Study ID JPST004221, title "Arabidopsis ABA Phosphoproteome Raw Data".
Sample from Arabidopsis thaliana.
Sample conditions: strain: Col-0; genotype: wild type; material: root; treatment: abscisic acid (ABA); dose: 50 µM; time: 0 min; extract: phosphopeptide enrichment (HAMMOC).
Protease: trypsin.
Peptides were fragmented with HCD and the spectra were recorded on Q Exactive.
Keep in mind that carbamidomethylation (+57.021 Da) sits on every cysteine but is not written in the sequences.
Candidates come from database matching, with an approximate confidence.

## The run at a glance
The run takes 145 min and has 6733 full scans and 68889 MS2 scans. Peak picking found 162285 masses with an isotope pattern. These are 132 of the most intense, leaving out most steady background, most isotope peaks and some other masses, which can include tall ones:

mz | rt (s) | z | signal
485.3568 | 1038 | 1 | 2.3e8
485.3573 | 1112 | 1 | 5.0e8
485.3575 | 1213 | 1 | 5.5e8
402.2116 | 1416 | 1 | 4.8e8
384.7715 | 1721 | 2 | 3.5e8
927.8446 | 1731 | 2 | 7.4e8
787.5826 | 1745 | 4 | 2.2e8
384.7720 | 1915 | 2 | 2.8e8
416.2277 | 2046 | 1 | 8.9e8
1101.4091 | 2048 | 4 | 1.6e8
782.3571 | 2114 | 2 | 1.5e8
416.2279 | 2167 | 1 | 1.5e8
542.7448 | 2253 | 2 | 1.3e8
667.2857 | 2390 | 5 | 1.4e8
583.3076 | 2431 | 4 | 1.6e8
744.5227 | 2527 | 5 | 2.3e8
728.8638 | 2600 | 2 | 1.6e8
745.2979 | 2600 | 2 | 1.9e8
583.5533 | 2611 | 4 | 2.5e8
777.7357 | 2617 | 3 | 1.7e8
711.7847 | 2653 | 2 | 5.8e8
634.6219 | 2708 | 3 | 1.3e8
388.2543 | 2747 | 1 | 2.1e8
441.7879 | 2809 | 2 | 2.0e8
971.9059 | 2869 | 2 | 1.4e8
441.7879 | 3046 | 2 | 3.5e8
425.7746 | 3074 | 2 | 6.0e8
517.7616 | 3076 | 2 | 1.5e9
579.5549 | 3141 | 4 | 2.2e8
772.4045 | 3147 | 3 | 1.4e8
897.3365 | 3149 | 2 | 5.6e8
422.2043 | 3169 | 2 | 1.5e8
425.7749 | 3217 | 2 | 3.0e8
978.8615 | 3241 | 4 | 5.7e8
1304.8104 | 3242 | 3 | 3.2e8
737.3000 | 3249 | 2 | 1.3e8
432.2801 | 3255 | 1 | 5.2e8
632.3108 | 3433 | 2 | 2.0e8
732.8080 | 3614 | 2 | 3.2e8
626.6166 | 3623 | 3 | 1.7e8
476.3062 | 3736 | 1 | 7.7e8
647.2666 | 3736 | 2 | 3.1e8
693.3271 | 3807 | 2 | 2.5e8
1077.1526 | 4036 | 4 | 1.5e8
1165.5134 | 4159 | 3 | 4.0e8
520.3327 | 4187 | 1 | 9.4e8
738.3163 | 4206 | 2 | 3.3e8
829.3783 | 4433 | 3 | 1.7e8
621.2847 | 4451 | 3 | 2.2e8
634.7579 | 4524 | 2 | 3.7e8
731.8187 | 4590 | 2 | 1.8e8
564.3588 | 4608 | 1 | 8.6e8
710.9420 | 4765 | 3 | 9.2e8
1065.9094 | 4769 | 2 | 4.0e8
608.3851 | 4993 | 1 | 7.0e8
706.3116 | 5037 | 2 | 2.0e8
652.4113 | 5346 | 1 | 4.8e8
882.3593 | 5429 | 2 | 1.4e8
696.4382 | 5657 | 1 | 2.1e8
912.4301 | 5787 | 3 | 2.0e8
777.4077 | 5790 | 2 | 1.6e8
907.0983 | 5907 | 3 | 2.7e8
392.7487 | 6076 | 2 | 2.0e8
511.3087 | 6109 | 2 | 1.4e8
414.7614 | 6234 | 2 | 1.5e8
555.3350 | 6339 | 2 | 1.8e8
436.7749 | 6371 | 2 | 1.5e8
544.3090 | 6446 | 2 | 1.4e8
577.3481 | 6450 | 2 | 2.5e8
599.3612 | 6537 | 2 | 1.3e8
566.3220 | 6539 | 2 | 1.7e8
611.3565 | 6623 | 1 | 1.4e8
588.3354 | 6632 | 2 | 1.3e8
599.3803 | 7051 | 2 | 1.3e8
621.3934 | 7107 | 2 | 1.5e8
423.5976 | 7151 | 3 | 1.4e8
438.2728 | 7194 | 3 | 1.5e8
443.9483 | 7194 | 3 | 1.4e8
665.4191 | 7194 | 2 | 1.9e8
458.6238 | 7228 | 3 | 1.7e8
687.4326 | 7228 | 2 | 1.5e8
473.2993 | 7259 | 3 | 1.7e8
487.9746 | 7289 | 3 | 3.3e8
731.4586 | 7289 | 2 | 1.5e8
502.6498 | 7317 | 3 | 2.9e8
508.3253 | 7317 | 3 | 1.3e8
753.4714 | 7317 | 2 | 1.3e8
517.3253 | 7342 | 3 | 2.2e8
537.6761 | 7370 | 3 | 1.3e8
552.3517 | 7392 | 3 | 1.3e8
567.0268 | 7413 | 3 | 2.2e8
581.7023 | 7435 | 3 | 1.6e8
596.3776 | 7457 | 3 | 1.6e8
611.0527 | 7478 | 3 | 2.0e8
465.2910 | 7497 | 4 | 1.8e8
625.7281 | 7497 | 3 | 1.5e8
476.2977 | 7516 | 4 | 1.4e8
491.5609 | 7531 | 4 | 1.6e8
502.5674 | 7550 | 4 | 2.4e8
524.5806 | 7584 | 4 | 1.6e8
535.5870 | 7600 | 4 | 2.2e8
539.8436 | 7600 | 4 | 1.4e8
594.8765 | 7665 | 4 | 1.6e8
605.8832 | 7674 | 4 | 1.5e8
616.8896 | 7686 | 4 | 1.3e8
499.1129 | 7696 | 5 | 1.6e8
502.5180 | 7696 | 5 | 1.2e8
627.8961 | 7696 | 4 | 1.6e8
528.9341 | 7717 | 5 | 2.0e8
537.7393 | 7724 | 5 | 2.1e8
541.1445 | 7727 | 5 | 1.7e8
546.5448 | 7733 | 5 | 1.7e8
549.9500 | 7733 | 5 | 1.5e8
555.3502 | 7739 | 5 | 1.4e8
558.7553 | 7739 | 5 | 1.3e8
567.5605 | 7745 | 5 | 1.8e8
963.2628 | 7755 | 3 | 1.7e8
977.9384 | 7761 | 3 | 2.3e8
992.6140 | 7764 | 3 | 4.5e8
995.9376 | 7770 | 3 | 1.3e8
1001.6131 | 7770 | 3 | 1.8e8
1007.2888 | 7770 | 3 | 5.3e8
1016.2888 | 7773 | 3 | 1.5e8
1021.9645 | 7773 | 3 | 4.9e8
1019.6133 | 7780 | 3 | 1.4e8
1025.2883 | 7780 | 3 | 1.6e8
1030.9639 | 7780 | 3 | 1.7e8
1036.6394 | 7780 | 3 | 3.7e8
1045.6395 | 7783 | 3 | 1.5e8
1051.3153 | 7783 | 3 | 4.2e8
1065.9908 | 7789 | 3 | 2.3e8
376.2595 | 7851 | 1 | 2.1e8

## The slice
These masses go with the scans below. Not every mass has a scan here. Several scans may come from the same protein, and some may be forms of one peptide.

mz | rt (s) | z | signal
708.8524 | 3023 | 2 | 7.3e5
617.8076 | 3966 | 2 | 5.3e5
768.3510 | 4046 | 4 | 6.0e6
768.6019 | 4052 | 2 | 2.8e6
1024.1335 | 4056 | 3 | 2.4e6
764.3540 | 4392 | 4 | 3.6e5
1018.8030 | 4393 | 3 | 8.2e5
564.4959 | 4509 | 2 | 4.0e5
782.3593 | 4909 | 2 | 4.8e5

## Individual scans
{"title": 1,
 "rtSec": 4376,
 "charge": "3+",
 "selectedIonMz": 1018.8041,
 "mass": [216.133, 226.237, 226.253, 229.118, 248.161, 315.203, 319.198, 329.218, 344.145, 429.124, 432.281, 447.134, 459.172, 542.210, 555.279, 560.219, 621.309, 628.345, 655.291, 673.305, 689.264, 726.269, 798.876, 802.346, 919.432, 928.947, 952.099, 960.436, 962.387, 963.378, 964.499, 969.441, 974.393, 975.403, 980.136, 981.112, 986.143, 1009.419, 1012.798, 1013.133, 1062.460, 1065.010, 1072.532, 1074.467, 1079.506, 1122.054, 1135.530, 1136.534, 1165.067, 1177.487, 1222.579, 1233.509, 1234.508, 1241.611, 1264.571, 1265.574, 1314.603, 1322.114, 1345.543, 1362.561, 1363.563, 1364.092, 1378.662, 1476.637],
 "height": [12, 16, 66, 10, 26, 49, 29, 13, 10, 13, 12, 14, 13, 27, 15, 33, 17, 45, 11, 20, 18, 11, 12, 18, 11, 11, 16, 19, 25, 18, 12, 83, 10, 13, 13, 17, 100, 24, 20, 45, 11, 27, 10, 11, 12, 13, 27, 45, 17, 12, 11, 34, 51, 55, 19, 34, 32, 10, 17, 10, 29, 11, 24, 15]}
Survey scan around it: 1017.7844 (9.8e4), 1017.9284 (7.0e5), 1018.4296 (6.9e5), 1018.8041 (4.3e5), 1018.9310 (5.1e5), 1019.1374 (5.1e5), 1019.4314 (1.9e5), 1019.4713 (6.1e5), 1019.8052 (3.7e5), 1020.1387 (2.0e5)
Fragment matches:
y3	315.20
y12	1241.61
y12 2+	621.31
y13	1378.66
y15 2+	798.88
y17 2+	928.95
y20 2+	1065.01
y22 2+	1165.07
y23 2+	1222.58
y26 3+	952.10
b3	329.22
b6	726.27
y5-NH3	555.28
y25-H3PO4 2+	1314.60
prec-H3PO4 3+	986.14
prec-H2O 3+	1012.80
prec-NH3 3+	1013.13
Best match: LSKS(ph)DDSLGSQFLMSHPQASTGQQEPAK
ID confidence: 0.85
Could also be: something else (0.15)
Protein: Protein kinase domain-containing protein (At1g16270, A0A5S9UQU0)

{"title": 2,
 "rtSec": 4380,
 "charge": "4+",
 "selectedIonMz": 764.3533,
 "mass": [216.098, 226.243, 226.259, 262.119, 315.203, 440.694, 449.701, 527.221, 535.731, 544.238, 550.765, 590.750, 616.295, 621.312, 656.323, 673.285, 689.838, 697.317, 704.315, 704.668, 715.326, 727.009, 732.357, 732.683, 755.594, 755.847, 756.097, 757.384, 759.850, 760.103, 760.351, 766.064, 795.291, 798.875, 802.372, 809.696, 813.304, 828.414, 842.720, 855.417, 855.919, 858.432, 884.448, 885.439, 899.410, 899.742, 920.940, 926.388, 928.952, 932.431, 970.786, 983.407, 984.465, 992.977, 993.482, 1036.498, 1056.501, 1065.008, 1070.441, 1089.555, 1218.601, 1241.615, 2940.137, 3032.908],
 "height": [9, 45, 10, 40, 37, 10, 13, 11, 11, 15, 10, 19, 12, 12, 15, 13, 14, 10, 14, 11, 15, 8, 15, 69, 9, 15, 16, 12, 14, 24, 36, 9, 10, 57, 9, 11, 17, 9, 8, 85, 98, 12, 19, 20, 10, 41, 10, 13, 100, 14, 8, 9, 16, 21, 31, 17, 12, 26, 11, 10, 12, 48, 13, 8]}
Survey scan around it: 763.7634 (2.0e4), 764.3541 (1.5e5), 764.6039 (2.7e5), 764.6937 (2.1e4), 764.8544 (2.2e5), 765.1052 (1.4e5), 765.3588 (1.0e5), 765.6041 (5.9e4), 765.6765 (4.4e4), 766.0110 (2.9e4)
Fragment matches:
y3	315.20
y7	757.38
y8	858.43
y12	1241.62
y12 2+	621.31
y13 2+	689.84
y15 2+	798.88
y16 2+	855.42
y17 2+	928.95
y18 2+	992.98
y19 2+	1036.50
y20 2+	1065.01
b7	813.30
b8	926.39
b9	983.41
b10	1070.44
b12 2+	673.29
y18-NH3 2+	984.47
y20-NH3 2+	1056.50
b7-H3PO4	715.33
b7-H2O	795.29
b8-H3PO4	828.41
b9-H3PO4	885.44
b11-H3PO4 2+	550.77
b11-H2O 2+	590.75
prec-H2O 4+	759.85
prec-NH3 4+	760.10
internal-SQ	216.10
prec-NH3 4+ isotope	760.35
y16 2+ isotope	855.92
y18 2+ isotope	993.48
Best match: LSKS(ph)DDSLGSQFLMSHPQASTGQQEPAK
ID confidence: 0.45
Could also be: LS(ph)KSDDSLGSQFLMSHPQASTGQQEPAK (0.40); something else (0.15)
Protein: Protein kinase domain-containing protein (At1g16270, A0A5S9UQU0)

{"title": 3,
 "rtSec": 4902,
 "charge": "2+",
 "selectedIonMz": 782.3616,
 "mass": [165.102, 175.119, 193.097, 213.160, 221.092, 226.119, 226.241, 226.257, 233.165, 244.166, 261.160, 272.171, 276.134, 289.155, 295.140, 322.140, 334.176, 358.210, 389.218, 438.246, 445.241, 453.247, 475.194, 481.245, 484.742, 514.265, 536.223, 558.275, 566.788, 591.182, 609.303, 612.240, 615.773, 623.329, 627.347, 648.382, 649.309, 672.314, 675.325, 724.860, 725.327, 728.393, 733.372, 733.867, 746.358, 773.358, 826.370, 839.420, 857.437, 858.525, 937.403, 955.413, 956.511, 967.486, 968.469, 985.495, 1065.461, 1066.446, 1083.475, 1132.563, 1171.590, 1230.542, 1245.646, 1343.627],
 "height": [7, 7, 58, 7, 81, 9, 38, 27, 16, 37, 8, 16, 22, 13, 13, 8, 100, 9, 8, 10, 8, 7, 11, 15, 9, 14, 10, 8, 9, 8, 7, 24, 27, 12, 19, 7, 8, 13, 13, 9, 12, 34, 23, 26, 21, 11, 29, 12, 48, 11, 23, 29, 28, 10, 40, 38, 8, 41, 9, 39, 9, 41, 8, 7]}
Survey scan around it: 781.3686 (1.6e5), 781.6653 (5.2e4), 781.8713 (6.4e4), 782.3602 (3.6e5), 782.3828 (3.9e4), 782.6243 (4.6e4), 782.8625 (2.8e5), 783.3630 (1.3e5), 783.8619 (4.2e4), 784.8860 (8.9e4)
Fragment matches:
y2	244.17
y3	358.21
y4	445.24
y5	612.24
y6	725.33
y7	826.37
y8	955.41
y9	1083.48
y10	1230.54
y10 2+	615.77
y11	1343.63
y11 2+	672.31
b2	221.09
b3	334.18
b4	481.25
b5	609.30
y5-H3PO4	514.27
y6-H3PO4	627.35
y7-H3PO4	728.39
y8-H3PO4	857.44
y8-H2O	937.40
y9-H3PO4	985.50
y9-H2O	1065.46
y9-NH3	1066.45
y10-H3PO4	1132.56
y10-H3PO4 2+	566.79
y11-H3PO4	1245.65
y11-H3PO4 2+	623.33
a2	193.10
a4	453.25
prec-H3PO4 2+	733.37
prec-H2O 2+	773.36
internal-LF-CO	233.17
internal-LF	261.16
internal-FQ	276.13
internal-LFQ	389.22
Best match: GYLFQETLS(ph)SNPK
ID confidence: 0.95
Could also be: GYLFQETLSS(ph)NPK (0.05)
Protein: Indole glucosinolate O-methyltransferase 1 (IGMT1, Q9LPU5)

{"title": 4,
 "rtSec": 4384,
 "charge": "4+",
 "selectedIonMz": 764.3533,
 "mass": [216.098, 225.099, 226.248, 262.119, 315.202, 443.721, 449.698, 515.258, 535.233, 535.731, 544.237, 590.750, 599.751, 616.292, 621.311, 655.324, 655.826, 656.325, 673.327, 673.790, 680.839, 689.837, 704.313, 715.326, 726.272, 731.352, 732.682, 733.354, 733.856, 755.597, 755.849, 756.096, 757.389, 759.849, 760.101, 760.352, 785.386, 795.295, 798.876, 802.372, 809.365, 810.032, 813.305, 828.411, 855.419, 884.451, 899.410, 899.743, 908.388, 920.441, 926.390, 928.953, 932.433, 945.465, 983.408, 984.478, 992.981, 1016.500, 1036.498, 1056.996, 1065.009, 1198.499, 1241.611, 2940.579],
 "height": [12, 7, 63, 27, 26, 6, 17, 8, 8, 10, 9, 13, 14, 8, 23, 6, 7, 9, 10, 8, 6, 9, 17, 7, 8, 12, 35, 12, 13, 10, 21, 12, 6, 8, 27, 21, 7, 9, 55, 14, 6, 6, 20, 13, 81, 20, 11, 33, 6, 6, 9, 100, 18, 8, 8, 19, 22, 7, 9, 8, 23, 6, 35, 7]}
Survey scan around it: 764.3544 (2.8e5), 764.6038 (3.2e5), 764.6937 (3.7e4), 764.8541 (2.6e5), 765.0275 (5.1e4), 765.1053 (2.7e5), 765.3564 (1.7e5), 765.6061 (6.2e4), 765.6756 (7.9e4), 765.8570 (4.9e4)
The same neutral mass as scan 1, in a different charge state and at about the same time. Shared peaks include that scan's b6, y3, y12, y12 2+, y15 2+, y17 2+ and y20 2+.
Fragment matches:
y3	315.20
y7	757.39
y9	945.47
y10	1016.50
y12	1241.61
y12 2+	621.31
y13 2+	689.84
y14 2+	733.35
y15 2+	798.88
y16 2+	855.42
y17 2+	928.95
y18 2+	992.98
y19 2+	1036.50
y20 2+	1065.01
b6	726.27
b7	813.31
b8	926.39
b9	983.41
b10 2+	535.73
b11	1198.50
b11 2+	599.75
y17-NH3 2+	920.44
y18-NH3 2+	984.48
b7-H3PO4	715.33
b7-H2O	795.30
b8-H3PO4	828.41
b11-H2O 2+	590.75
b13-H3PO4 2+	680.84
prec-H2O 4+	759.85
prec-NH3 4+	760.10
internal-SQ	216.10
internal-SH	225.10
y14 2+ isotope	733.86
prec-NH3 4+ isotope	760.35
Best match: LSKS(ph)DDSLGSQFLMSHPQASTGQQEPAK
ID confidence: 0.55
Could also be: LS(ph)KSDDSLGSQFLMSHPQASTGQQEPAK (0.45)
Protein: Protein kinase domain-containing protein (At1g16270, A0A5S9UQU0)

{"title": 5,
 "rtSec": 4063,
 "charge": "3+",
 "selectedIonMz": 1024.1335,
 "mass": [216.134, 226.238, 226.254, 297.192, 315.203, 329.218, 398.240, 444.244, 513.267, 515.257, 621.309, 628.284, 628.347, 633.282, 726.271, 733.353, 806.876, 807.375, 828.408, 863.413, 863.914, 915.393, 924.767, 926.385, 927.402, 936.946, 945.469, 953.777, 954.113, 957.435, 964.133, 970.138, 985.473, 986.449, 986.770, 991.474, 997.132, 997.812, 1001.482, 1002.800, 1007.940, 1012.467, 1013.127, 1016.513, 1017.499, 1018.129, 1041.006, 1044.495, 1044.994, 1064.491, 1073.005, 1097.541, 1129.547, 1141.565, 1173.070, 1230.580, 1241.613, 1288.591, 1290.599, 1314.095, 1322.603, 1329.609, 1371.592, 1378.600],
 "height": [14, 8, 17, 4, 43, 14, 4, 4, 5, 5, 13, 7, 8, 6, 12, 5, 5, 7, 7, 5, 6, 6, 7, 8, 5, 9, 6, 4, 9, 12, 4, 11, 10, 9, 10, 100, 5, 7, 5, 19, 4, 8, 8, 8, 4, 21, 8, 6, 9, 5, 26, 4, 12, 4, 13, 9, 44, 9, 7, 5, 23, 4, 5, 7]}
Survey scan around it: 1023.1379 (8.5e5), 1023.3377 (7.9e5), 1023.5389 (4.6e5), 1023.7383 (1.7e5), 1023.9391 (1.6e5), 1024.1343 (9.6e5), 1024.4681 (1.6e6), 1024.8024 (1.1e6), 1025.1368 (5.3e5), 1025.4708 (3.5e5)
Relative to scan 1, this peptide measures about 15.99 Da heavier. Recurring here: scan 1's b3, b6, y3, y12 and y12 2+. Moved by the same mass, divided by the ion's charge: scan 1's y15 2+ to 806.88, y17 2+ to 936.95, y20 2+ to 1073.01, y22 2+ to 1173.07, y23 2+ to 1230.58.
Fragment matches:
y3	315.20
y4	444.24
y9	945.47
y10	1016.51
y12	1241.61
y12 2+	621.31
y14 2+	733.35
y15 2+	806.88
y16 2+	863.41
y17 2+	936.95
y19 2+	1044.50
y20 2+	1073.01
y21 2+	1129.55
y22 2+	1173.07
y23 2+	1230.58
y25 2+	1371.59
b3	329.22
b6	726.27
b8	926.39
b16 2+	915.39
b25 2+	1378.60
y3-H2O	297.19
y20-CH4SO 2+	1041.01
y20-NH3 2+	1064.49
y21-CH4SO 2+	1097.54
y25-H3PO4 2+	1322.60
b4-H3PO4	398.24
b5-H3PO4	513.27
b8-H3PO4	828.41
b25-H3PO4 2+	1329.61
prec-H3PO4 3+	991.47
prec-CH4SO 3+	1002.80
prec-H2O 3+	1018.13
internal-SK	216.13
y15 2+ isotope	807.38
y16 2+ isotope	863.91
y19 2+ isotope	1044.99
Best match: LSKS(ph)DDSLGSQFLM(ox)SHPQASTGQQEPAK
ID confidence: 0.98
Could also be: none
Protein: Protein kinase domain-containing protein (At1g16270, A0A5S9UQU0)

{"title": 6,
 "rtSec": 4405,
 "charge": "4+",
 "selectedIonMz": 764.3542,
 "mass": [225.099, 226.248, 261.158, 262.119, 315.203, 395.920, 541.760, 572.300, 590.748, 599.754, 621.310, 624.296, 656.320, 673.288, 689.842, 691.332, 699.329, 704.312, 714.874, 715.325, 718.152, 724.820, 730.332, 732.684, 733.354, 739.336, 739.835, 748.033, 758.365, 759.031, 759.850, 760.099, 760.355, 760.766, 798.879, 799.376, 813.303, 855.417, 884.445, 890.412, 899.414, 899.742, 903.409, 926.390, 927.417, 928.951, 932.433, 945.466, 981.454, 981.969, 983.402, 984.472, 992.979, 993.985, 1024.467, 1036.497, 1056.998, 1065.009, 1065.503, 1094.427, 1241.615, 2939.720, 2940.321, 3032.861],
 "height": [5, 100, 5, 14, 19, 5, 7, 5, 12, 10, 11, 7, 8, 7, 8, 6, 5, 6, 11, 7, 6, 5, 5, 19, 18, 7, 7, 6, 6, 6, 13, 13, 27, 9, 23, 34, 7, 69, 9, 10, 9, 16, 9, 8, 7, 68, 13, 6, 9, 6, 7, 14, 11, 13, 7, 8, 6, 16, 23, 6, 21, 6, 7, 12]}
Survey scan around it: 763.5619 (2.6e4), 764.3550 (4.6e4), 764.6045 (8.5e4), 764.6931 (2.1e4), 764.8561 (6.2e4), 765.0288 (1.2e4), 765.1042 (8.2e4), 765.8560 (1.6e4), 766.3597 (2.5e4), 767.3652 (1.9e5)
Fragment matches:
y3	315.20
y5	572.30
y9	945.47
y12	1241.62
y12 2+	621.31
y13 2+	689.84
y14 2+	733.35
y15 2+	798.88
y16 2+	855.42
y17 2+	928.95
y18 2+	992.98
y19 2+	1036.50
y19 3+	691.33
y20 2+	1065.01
y21 3+	748.03
b7	813.30
b8	926.39
b9	983.40
b11 2+	599.75
b12 2+	673.29
y18-NH3 2+	984.47
b7-H3PO4	715.33
b11-H2O 2+	590.75
b12-H3PO4 2+	624.30
prec-H2O 4+	759.85
prec-NH3 4+	760.10
internal-SH	225.10
internal-FL	261.16
prec-NH3 4+ isotope	760.36
y15 2+ isotope	799.38
y20 2+ isotope	1065.50
Best match: LSKS(ph)DDSLGSQFLMSHPQASTGQQEPAK
ID confidence: 0.40
Could also be: LS(ph)KSDDSLGSQFLMSHPQASTGQQEPAK (0.35); LSKSDDS(ph)LGSQFLMSHPQASTGQQEPAK (0.10)
Protein: Protein kinase domain-containing protein (At1g16270, A0A5S9UQU0)

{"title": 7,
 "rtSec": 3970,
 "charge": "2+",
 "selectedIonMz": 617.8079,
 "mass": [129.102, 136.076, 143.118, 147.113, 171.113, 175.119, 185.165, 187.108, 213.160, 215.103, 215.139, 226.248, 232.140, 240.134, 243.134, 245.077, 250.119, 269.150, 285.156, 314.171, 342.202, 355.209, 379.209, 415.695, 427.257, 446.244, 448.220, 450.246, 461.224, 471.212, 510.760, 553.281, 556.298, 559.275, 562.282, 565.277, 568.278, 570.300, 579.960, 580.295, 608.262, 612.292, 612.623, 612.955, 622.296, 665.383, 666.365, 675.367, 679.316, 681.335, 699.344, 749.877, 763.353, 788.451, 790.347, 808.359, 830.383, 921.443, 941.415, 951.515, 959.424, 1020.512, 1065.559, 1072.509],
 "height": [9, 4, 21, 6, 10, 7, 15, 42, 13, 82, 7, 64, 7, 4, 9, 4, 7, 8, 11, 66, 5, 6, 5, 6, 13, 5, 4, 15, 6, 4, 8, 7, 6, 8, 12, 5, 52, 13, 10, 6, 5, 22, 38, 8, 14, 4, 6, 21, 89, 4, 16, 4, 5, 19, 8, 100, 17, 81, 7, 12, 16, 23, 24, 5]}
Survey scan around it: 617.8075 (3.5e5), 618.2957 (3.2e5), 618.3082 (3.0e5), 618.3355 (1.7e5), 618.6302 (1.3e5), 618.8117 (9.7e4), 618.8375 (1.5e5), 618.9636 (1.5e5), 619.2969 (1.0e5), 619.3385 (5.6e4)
Fragment matches:
y1	175.12
y2	232.14
y3	379.21
y4	450.25
y5	565.28
y6	622.30
y7	679.32
y8	808.36
y9	921.44
y9 2+	461.22
y10	1020.51
y10 2+	510.76
b2	215.10
b3	314.17
b4	427.26
b5	556.30
y8-H2O	790.35
a2	187.11
internal-VL-CO	185.17
internal-VL	213.16
internal-LE-CO	215.14
internal-LE	243.13
internal-VLE	342.20
Best match: DVVLEGGDAFGR
ID confidence: 0.99
Could also be: none
Protein: Indole glucosinolate O-methyltransferase 1 (IGMT1, Q9LPU5) (or a close relative)

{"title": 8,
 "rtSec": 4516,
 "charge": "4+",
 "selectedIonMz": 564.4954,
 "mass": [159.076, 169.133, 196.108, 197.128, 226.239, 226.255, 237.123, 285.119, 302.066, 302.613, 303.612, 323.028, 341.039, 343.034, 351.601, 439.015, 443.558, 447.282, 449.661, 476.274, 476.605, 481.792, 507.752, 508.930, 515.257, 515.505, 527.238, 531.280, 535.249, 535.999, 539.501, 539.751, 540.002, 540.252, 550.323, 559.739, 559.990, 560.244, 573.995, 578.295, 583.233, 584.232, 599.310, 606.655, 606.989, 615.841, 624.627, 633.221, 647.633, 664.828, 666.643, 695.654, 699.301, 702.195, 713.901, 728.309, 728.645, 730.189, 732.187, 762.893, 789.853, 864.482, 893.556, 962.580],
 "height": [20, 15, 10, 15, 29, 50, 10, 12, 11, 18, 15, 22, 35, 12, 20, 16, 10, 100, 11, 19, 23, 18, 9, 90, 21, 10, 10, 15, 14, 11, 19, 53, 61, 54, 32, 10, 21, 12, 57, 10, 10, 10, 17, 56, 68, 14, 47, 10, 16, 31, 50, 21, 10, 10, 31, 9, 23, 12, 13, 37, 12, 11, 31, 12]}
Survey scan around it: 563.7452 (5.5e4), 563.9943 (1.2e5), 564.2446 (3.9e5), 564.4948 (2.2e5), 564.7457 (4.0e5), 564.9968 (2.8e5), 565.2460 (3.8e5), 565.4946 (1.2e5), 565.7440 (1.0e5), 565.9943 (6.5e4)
Fragment matches: none
Best match: unassigned

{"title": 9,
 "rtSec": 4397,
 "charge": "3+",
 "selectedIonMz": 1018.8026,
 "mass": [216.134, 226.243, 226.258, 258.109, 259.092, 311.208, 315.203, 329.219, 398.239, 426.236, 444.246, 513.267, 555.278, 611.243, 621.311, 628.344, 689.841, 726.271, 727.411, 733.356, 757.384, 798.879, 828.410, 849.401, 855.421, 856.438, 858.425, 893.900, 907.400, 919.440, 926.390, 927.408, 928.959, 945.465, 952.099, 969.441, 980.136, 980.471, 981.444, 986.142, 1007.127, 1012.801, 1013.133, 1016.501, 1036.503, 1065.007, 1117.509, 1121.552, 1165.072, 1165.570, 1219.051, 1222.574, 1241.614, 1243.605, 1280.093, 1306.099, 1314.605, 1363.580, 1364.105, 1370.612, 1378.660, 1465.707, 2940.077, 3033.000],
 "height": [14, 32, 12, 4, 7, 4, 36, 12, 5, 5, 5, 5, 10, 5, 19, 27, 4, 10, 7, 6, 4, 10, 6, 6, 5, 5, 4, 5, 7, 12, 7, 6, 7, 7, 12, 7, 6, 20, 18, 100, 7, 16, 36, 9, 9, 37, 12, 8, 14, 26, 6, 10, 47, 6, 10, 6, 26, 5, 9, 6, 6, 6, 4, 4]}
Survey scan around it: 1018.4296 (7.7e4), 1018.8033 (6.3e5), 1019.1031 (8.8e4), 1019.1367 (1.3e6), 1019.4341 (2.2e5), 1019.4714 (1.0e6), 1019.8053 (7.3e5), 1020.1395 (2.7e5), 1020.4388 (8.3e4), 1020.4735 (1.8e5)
Same precursor as scan 1 and at about the same time. Recurring here: that scan's y12 2+, y13, y15 2+, y17 2+, y20 2+, y22 2+, y23 2+ and y26 3+.
Fragment matches:
y3	315.20
y4	444.25
y7	757.38
y8	858.43
y9	945.47
y10	1016.50
y12	1241.61
y12 2+	621.31
y13	1378.66
y13 2+	689.84
y14	1465.71
y14 2+	733.36
y15 2+	798.88
y16 2+	855.42
y17 2+	928.96
y19 2+	1036.50
y20 2+	1065.01
y21 2+	1121.55
y22 2+	1165.07
y23 2+	1222.57
y24 2+	1280.09
y25 2+	1363.58
y26 3+	952.10
b3	329.22
b5	611.24
b6	726.27
b8	926.39
b16 2+	907.40
b25 2+	1370.61
y4-H2O	426.24
y5-NH3	555.28
y25-H3PO4 2+	1314.61
b3-H2O	311.21
b4-H3PO4	398.24
b5-H3PO4	513.27
b8-H3PO4	828.41
prec-H3PO4 3+	986.14
prec-H2O 3+	1012.80
prec-NH3 3+	1013.13
internal-SK	216.13
internal-QE	258.11
y22 2+ isotope	1165.57
Best match: LSKS(ph)DDSLGSQFLMSHPQASTGQQEPAK
ID confidence: 0.98
Could also be: none
Protein: Protein kinase domain-containing protein (At1g16270, A0A5S9UQU0)

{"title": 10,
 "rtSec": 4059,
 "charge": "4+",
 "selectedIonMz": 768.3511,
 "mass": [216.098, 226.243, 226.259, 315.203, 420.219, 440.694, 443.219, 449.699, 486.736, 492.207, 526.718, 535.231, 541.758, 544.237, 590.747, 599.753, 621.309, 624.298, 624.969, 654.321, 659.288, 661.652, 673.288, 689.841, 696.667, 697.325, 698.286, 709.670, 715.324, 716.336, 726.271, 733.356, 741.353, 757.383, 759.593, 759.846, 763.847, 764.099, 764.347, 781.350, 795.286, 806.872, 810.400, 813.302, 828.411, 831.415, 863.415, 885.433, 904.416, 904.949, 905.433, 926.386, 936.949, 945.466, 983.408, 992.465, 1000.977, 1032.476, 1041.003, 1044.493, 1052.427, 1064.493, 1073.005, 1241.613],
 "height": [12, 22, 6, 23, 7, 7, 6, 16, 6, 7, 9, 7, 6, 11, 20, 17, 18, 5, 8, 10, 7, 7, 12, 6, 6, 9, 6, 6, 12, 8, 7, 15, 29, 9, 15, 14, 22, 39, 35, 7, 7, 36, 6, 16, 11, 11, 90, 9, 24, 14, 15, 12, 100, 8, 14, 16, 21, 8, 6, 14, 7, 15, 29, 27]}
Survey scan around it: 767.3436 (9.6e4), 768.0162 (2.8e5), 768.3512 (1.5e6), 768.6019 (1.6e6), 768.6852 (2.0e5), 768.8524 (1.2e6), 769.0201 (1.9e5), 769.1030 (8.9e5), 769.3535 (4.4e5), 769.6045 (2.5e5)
Same neutral mass as scan 5, in a different charge state and at about the same time. Shared peaks include that scan's y12, y12 2+, y14 2+, y15 2+, y16 2+, y17 2+, y19 2+ and y20 2+.
Fragment matches:
y3	315.20
y7	757.38
y9	945.47
y12	1241.61
y12 2+	621.31
y13 2+	689.84
y14 2+	733.36
y15 2+	806.87
y16 2+	863.42
y17 2+	936.95
y17 3+	624.97
y18 2+	1000.98
y19 2+	1044.49
y19 3+	696.67
y20 2+	1073.01
b6	726.27
b7	813.30
b8	926.39
b9	983.41
b9 2+	492.21
b11 2+	599.75
b12 2+	673.29
y16-CH4SO 2+	831.42
y17-CH4SO 2+	904.95
y18-NH3 2+	992.47
y20-CH4SO 2+	1041.00
y20-NH3 2+	1064.49
b7-H3PO4	715.32
b7-H2O	795.29
b8-H3PO4	828.41
b9-H3PO4	885.43
b9-H3PO4 2+	443.22
b10-H2O	1052.43
b10-H3PO4 2+	486.74
b10-H2O 2+	526.72
b11-H2O 2+	590.75
b12-H3PO4 2+	624.30
prec-H2O 4+	763.85
prec-NH3 4+	764.10
internal-SQ	216.10
prec-NH3 4+ isotope	764.35
Best match: LSKS(ph)DDSLGSQFLM(ox)SHPQASTGQQEPAK
ID confidence: 0.55
Could also be: LS(ph)KSDDSLGSQFLM(ox)SHPQASTGQQEPAK (0.45)
Protein: Protein kinase domain-containing protein (At1g16270, A0A5S9UQU0)

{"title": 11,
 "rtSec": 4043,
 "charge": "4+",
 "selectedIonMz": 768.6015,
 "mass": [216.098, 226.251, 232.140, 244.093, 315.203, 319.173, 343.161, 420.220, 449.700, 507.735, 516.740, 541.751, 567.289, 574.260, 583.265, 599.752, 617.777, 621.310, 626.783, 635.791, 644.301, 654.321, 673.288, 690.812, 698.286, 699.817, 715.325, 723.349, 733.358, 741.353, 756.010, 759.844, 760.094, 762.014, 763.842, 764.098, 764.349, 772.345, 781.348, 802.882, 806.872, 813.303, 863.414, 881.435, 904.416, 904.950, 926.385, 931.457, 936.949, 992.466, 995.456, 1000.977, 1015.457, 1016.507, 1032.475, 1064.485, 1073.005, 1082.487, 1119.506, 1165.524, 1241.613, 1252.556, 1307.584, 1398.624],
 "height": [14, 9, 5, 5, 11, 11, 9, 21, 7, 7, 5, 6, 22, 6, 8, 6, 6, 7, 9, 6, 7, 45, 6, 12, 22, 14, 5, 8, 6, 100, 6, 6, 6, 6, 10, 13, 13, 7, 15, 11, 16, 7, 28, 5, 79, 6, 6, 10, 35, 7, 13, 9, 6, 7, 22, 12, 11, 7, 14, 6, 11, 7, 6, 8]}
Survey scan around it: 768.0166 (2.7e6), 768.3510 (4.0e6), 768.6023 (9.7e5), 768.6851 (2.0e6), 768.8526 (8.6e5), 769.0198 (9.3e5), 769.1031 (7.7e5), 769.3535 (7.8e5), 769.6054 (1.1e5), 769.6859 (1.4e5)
Fragment matches:
y3	315.20
y10	1016.51
y12	1241.61
y12 2+	621.31
y14 2+	733.36
y15 2+	806.87
y16 2+	863.41
y17 2+	936.95
y18 2+	1000.98
y20 2+	1073.01
b7	813.30
b8	926.39
b11 2+	599.75
b12 2+	673.29
y17-CH4SO 2+	904.95
y18-NH3 2+	992.47
y20-NH3 2+	1064.49
b7-H3PO4	715.33
prec-H2O 4+	763.84
prec-NH3 4+	764.10
prec-NH3 4+ isotope	764.35
Best match: LSKS(ph)DDSLGSQFLM(ox)SHPQASTGQQEPAK selected as M+1
ID confidence: 0.40
Could also be: LS(ph)KSDDSLGSQFLM(ox)SHPQASTGQQEPAK selected as M+1 (0.35); LSKSDDS(ph)LGSQFLM(ox)SHPQASTGQQEPAK selected as M+1 (0.15)
Protein: Protein kinase domain-containing protein (At1g16270, A0A5S9UQU0)

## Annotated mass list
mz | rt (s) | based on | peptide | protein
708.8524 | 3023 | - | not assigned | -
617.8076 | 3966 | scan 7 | DVVLEGGDAFGR | IGMT1 (or a close relative)
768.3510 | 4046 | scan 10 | LSKS(ph)DDSLGSQFLM(ox)SHPQASTGQQEPAK (site uncertain) | Protein kinase domain-containing protein (A0A5S9UQU0)
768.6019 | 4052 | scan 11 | LSKS(ph)DDSLGSQFLM(ox)SHPQASTGQQEPAK selected as M+1 (site uncertain) | Protein kinase domain-containing protein (A0A5S9UQU0)
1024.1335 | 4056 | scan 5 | LSKS(ph)DDSLGSQFLM(ox)SHPQASTGQQEPAK | Protein kinase domain-containing protein (A0A5S9UQU0)
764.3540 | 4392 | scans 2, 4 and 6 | LSKS(ph)DDSLGSQFLMSHPQASTGQQEPAK (site uncertain) | Protein kinase domain-containing protein (A0A5S9UQU0)
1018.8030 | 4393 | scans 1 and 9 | LSKS(ph)DDSLGSQFLMSHPQASTGQQEPAK | Protein kinase domain-containing protein (A0A5S9UQU0)
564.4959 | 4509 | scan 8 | not assigned | -
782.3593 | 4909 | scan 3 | GYLFQETLS(ph)SNPK (site uncertain) | IGMT1

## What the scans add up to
- Scans 3 and 7: 2 peptides of Indole glucosinolate O-methyltransferase 1 (IGMT1, Q9LPU5). These scans cover residues 2-14 and 155-166 of its 373 residues. 1 of the peptides could also come from a close relative.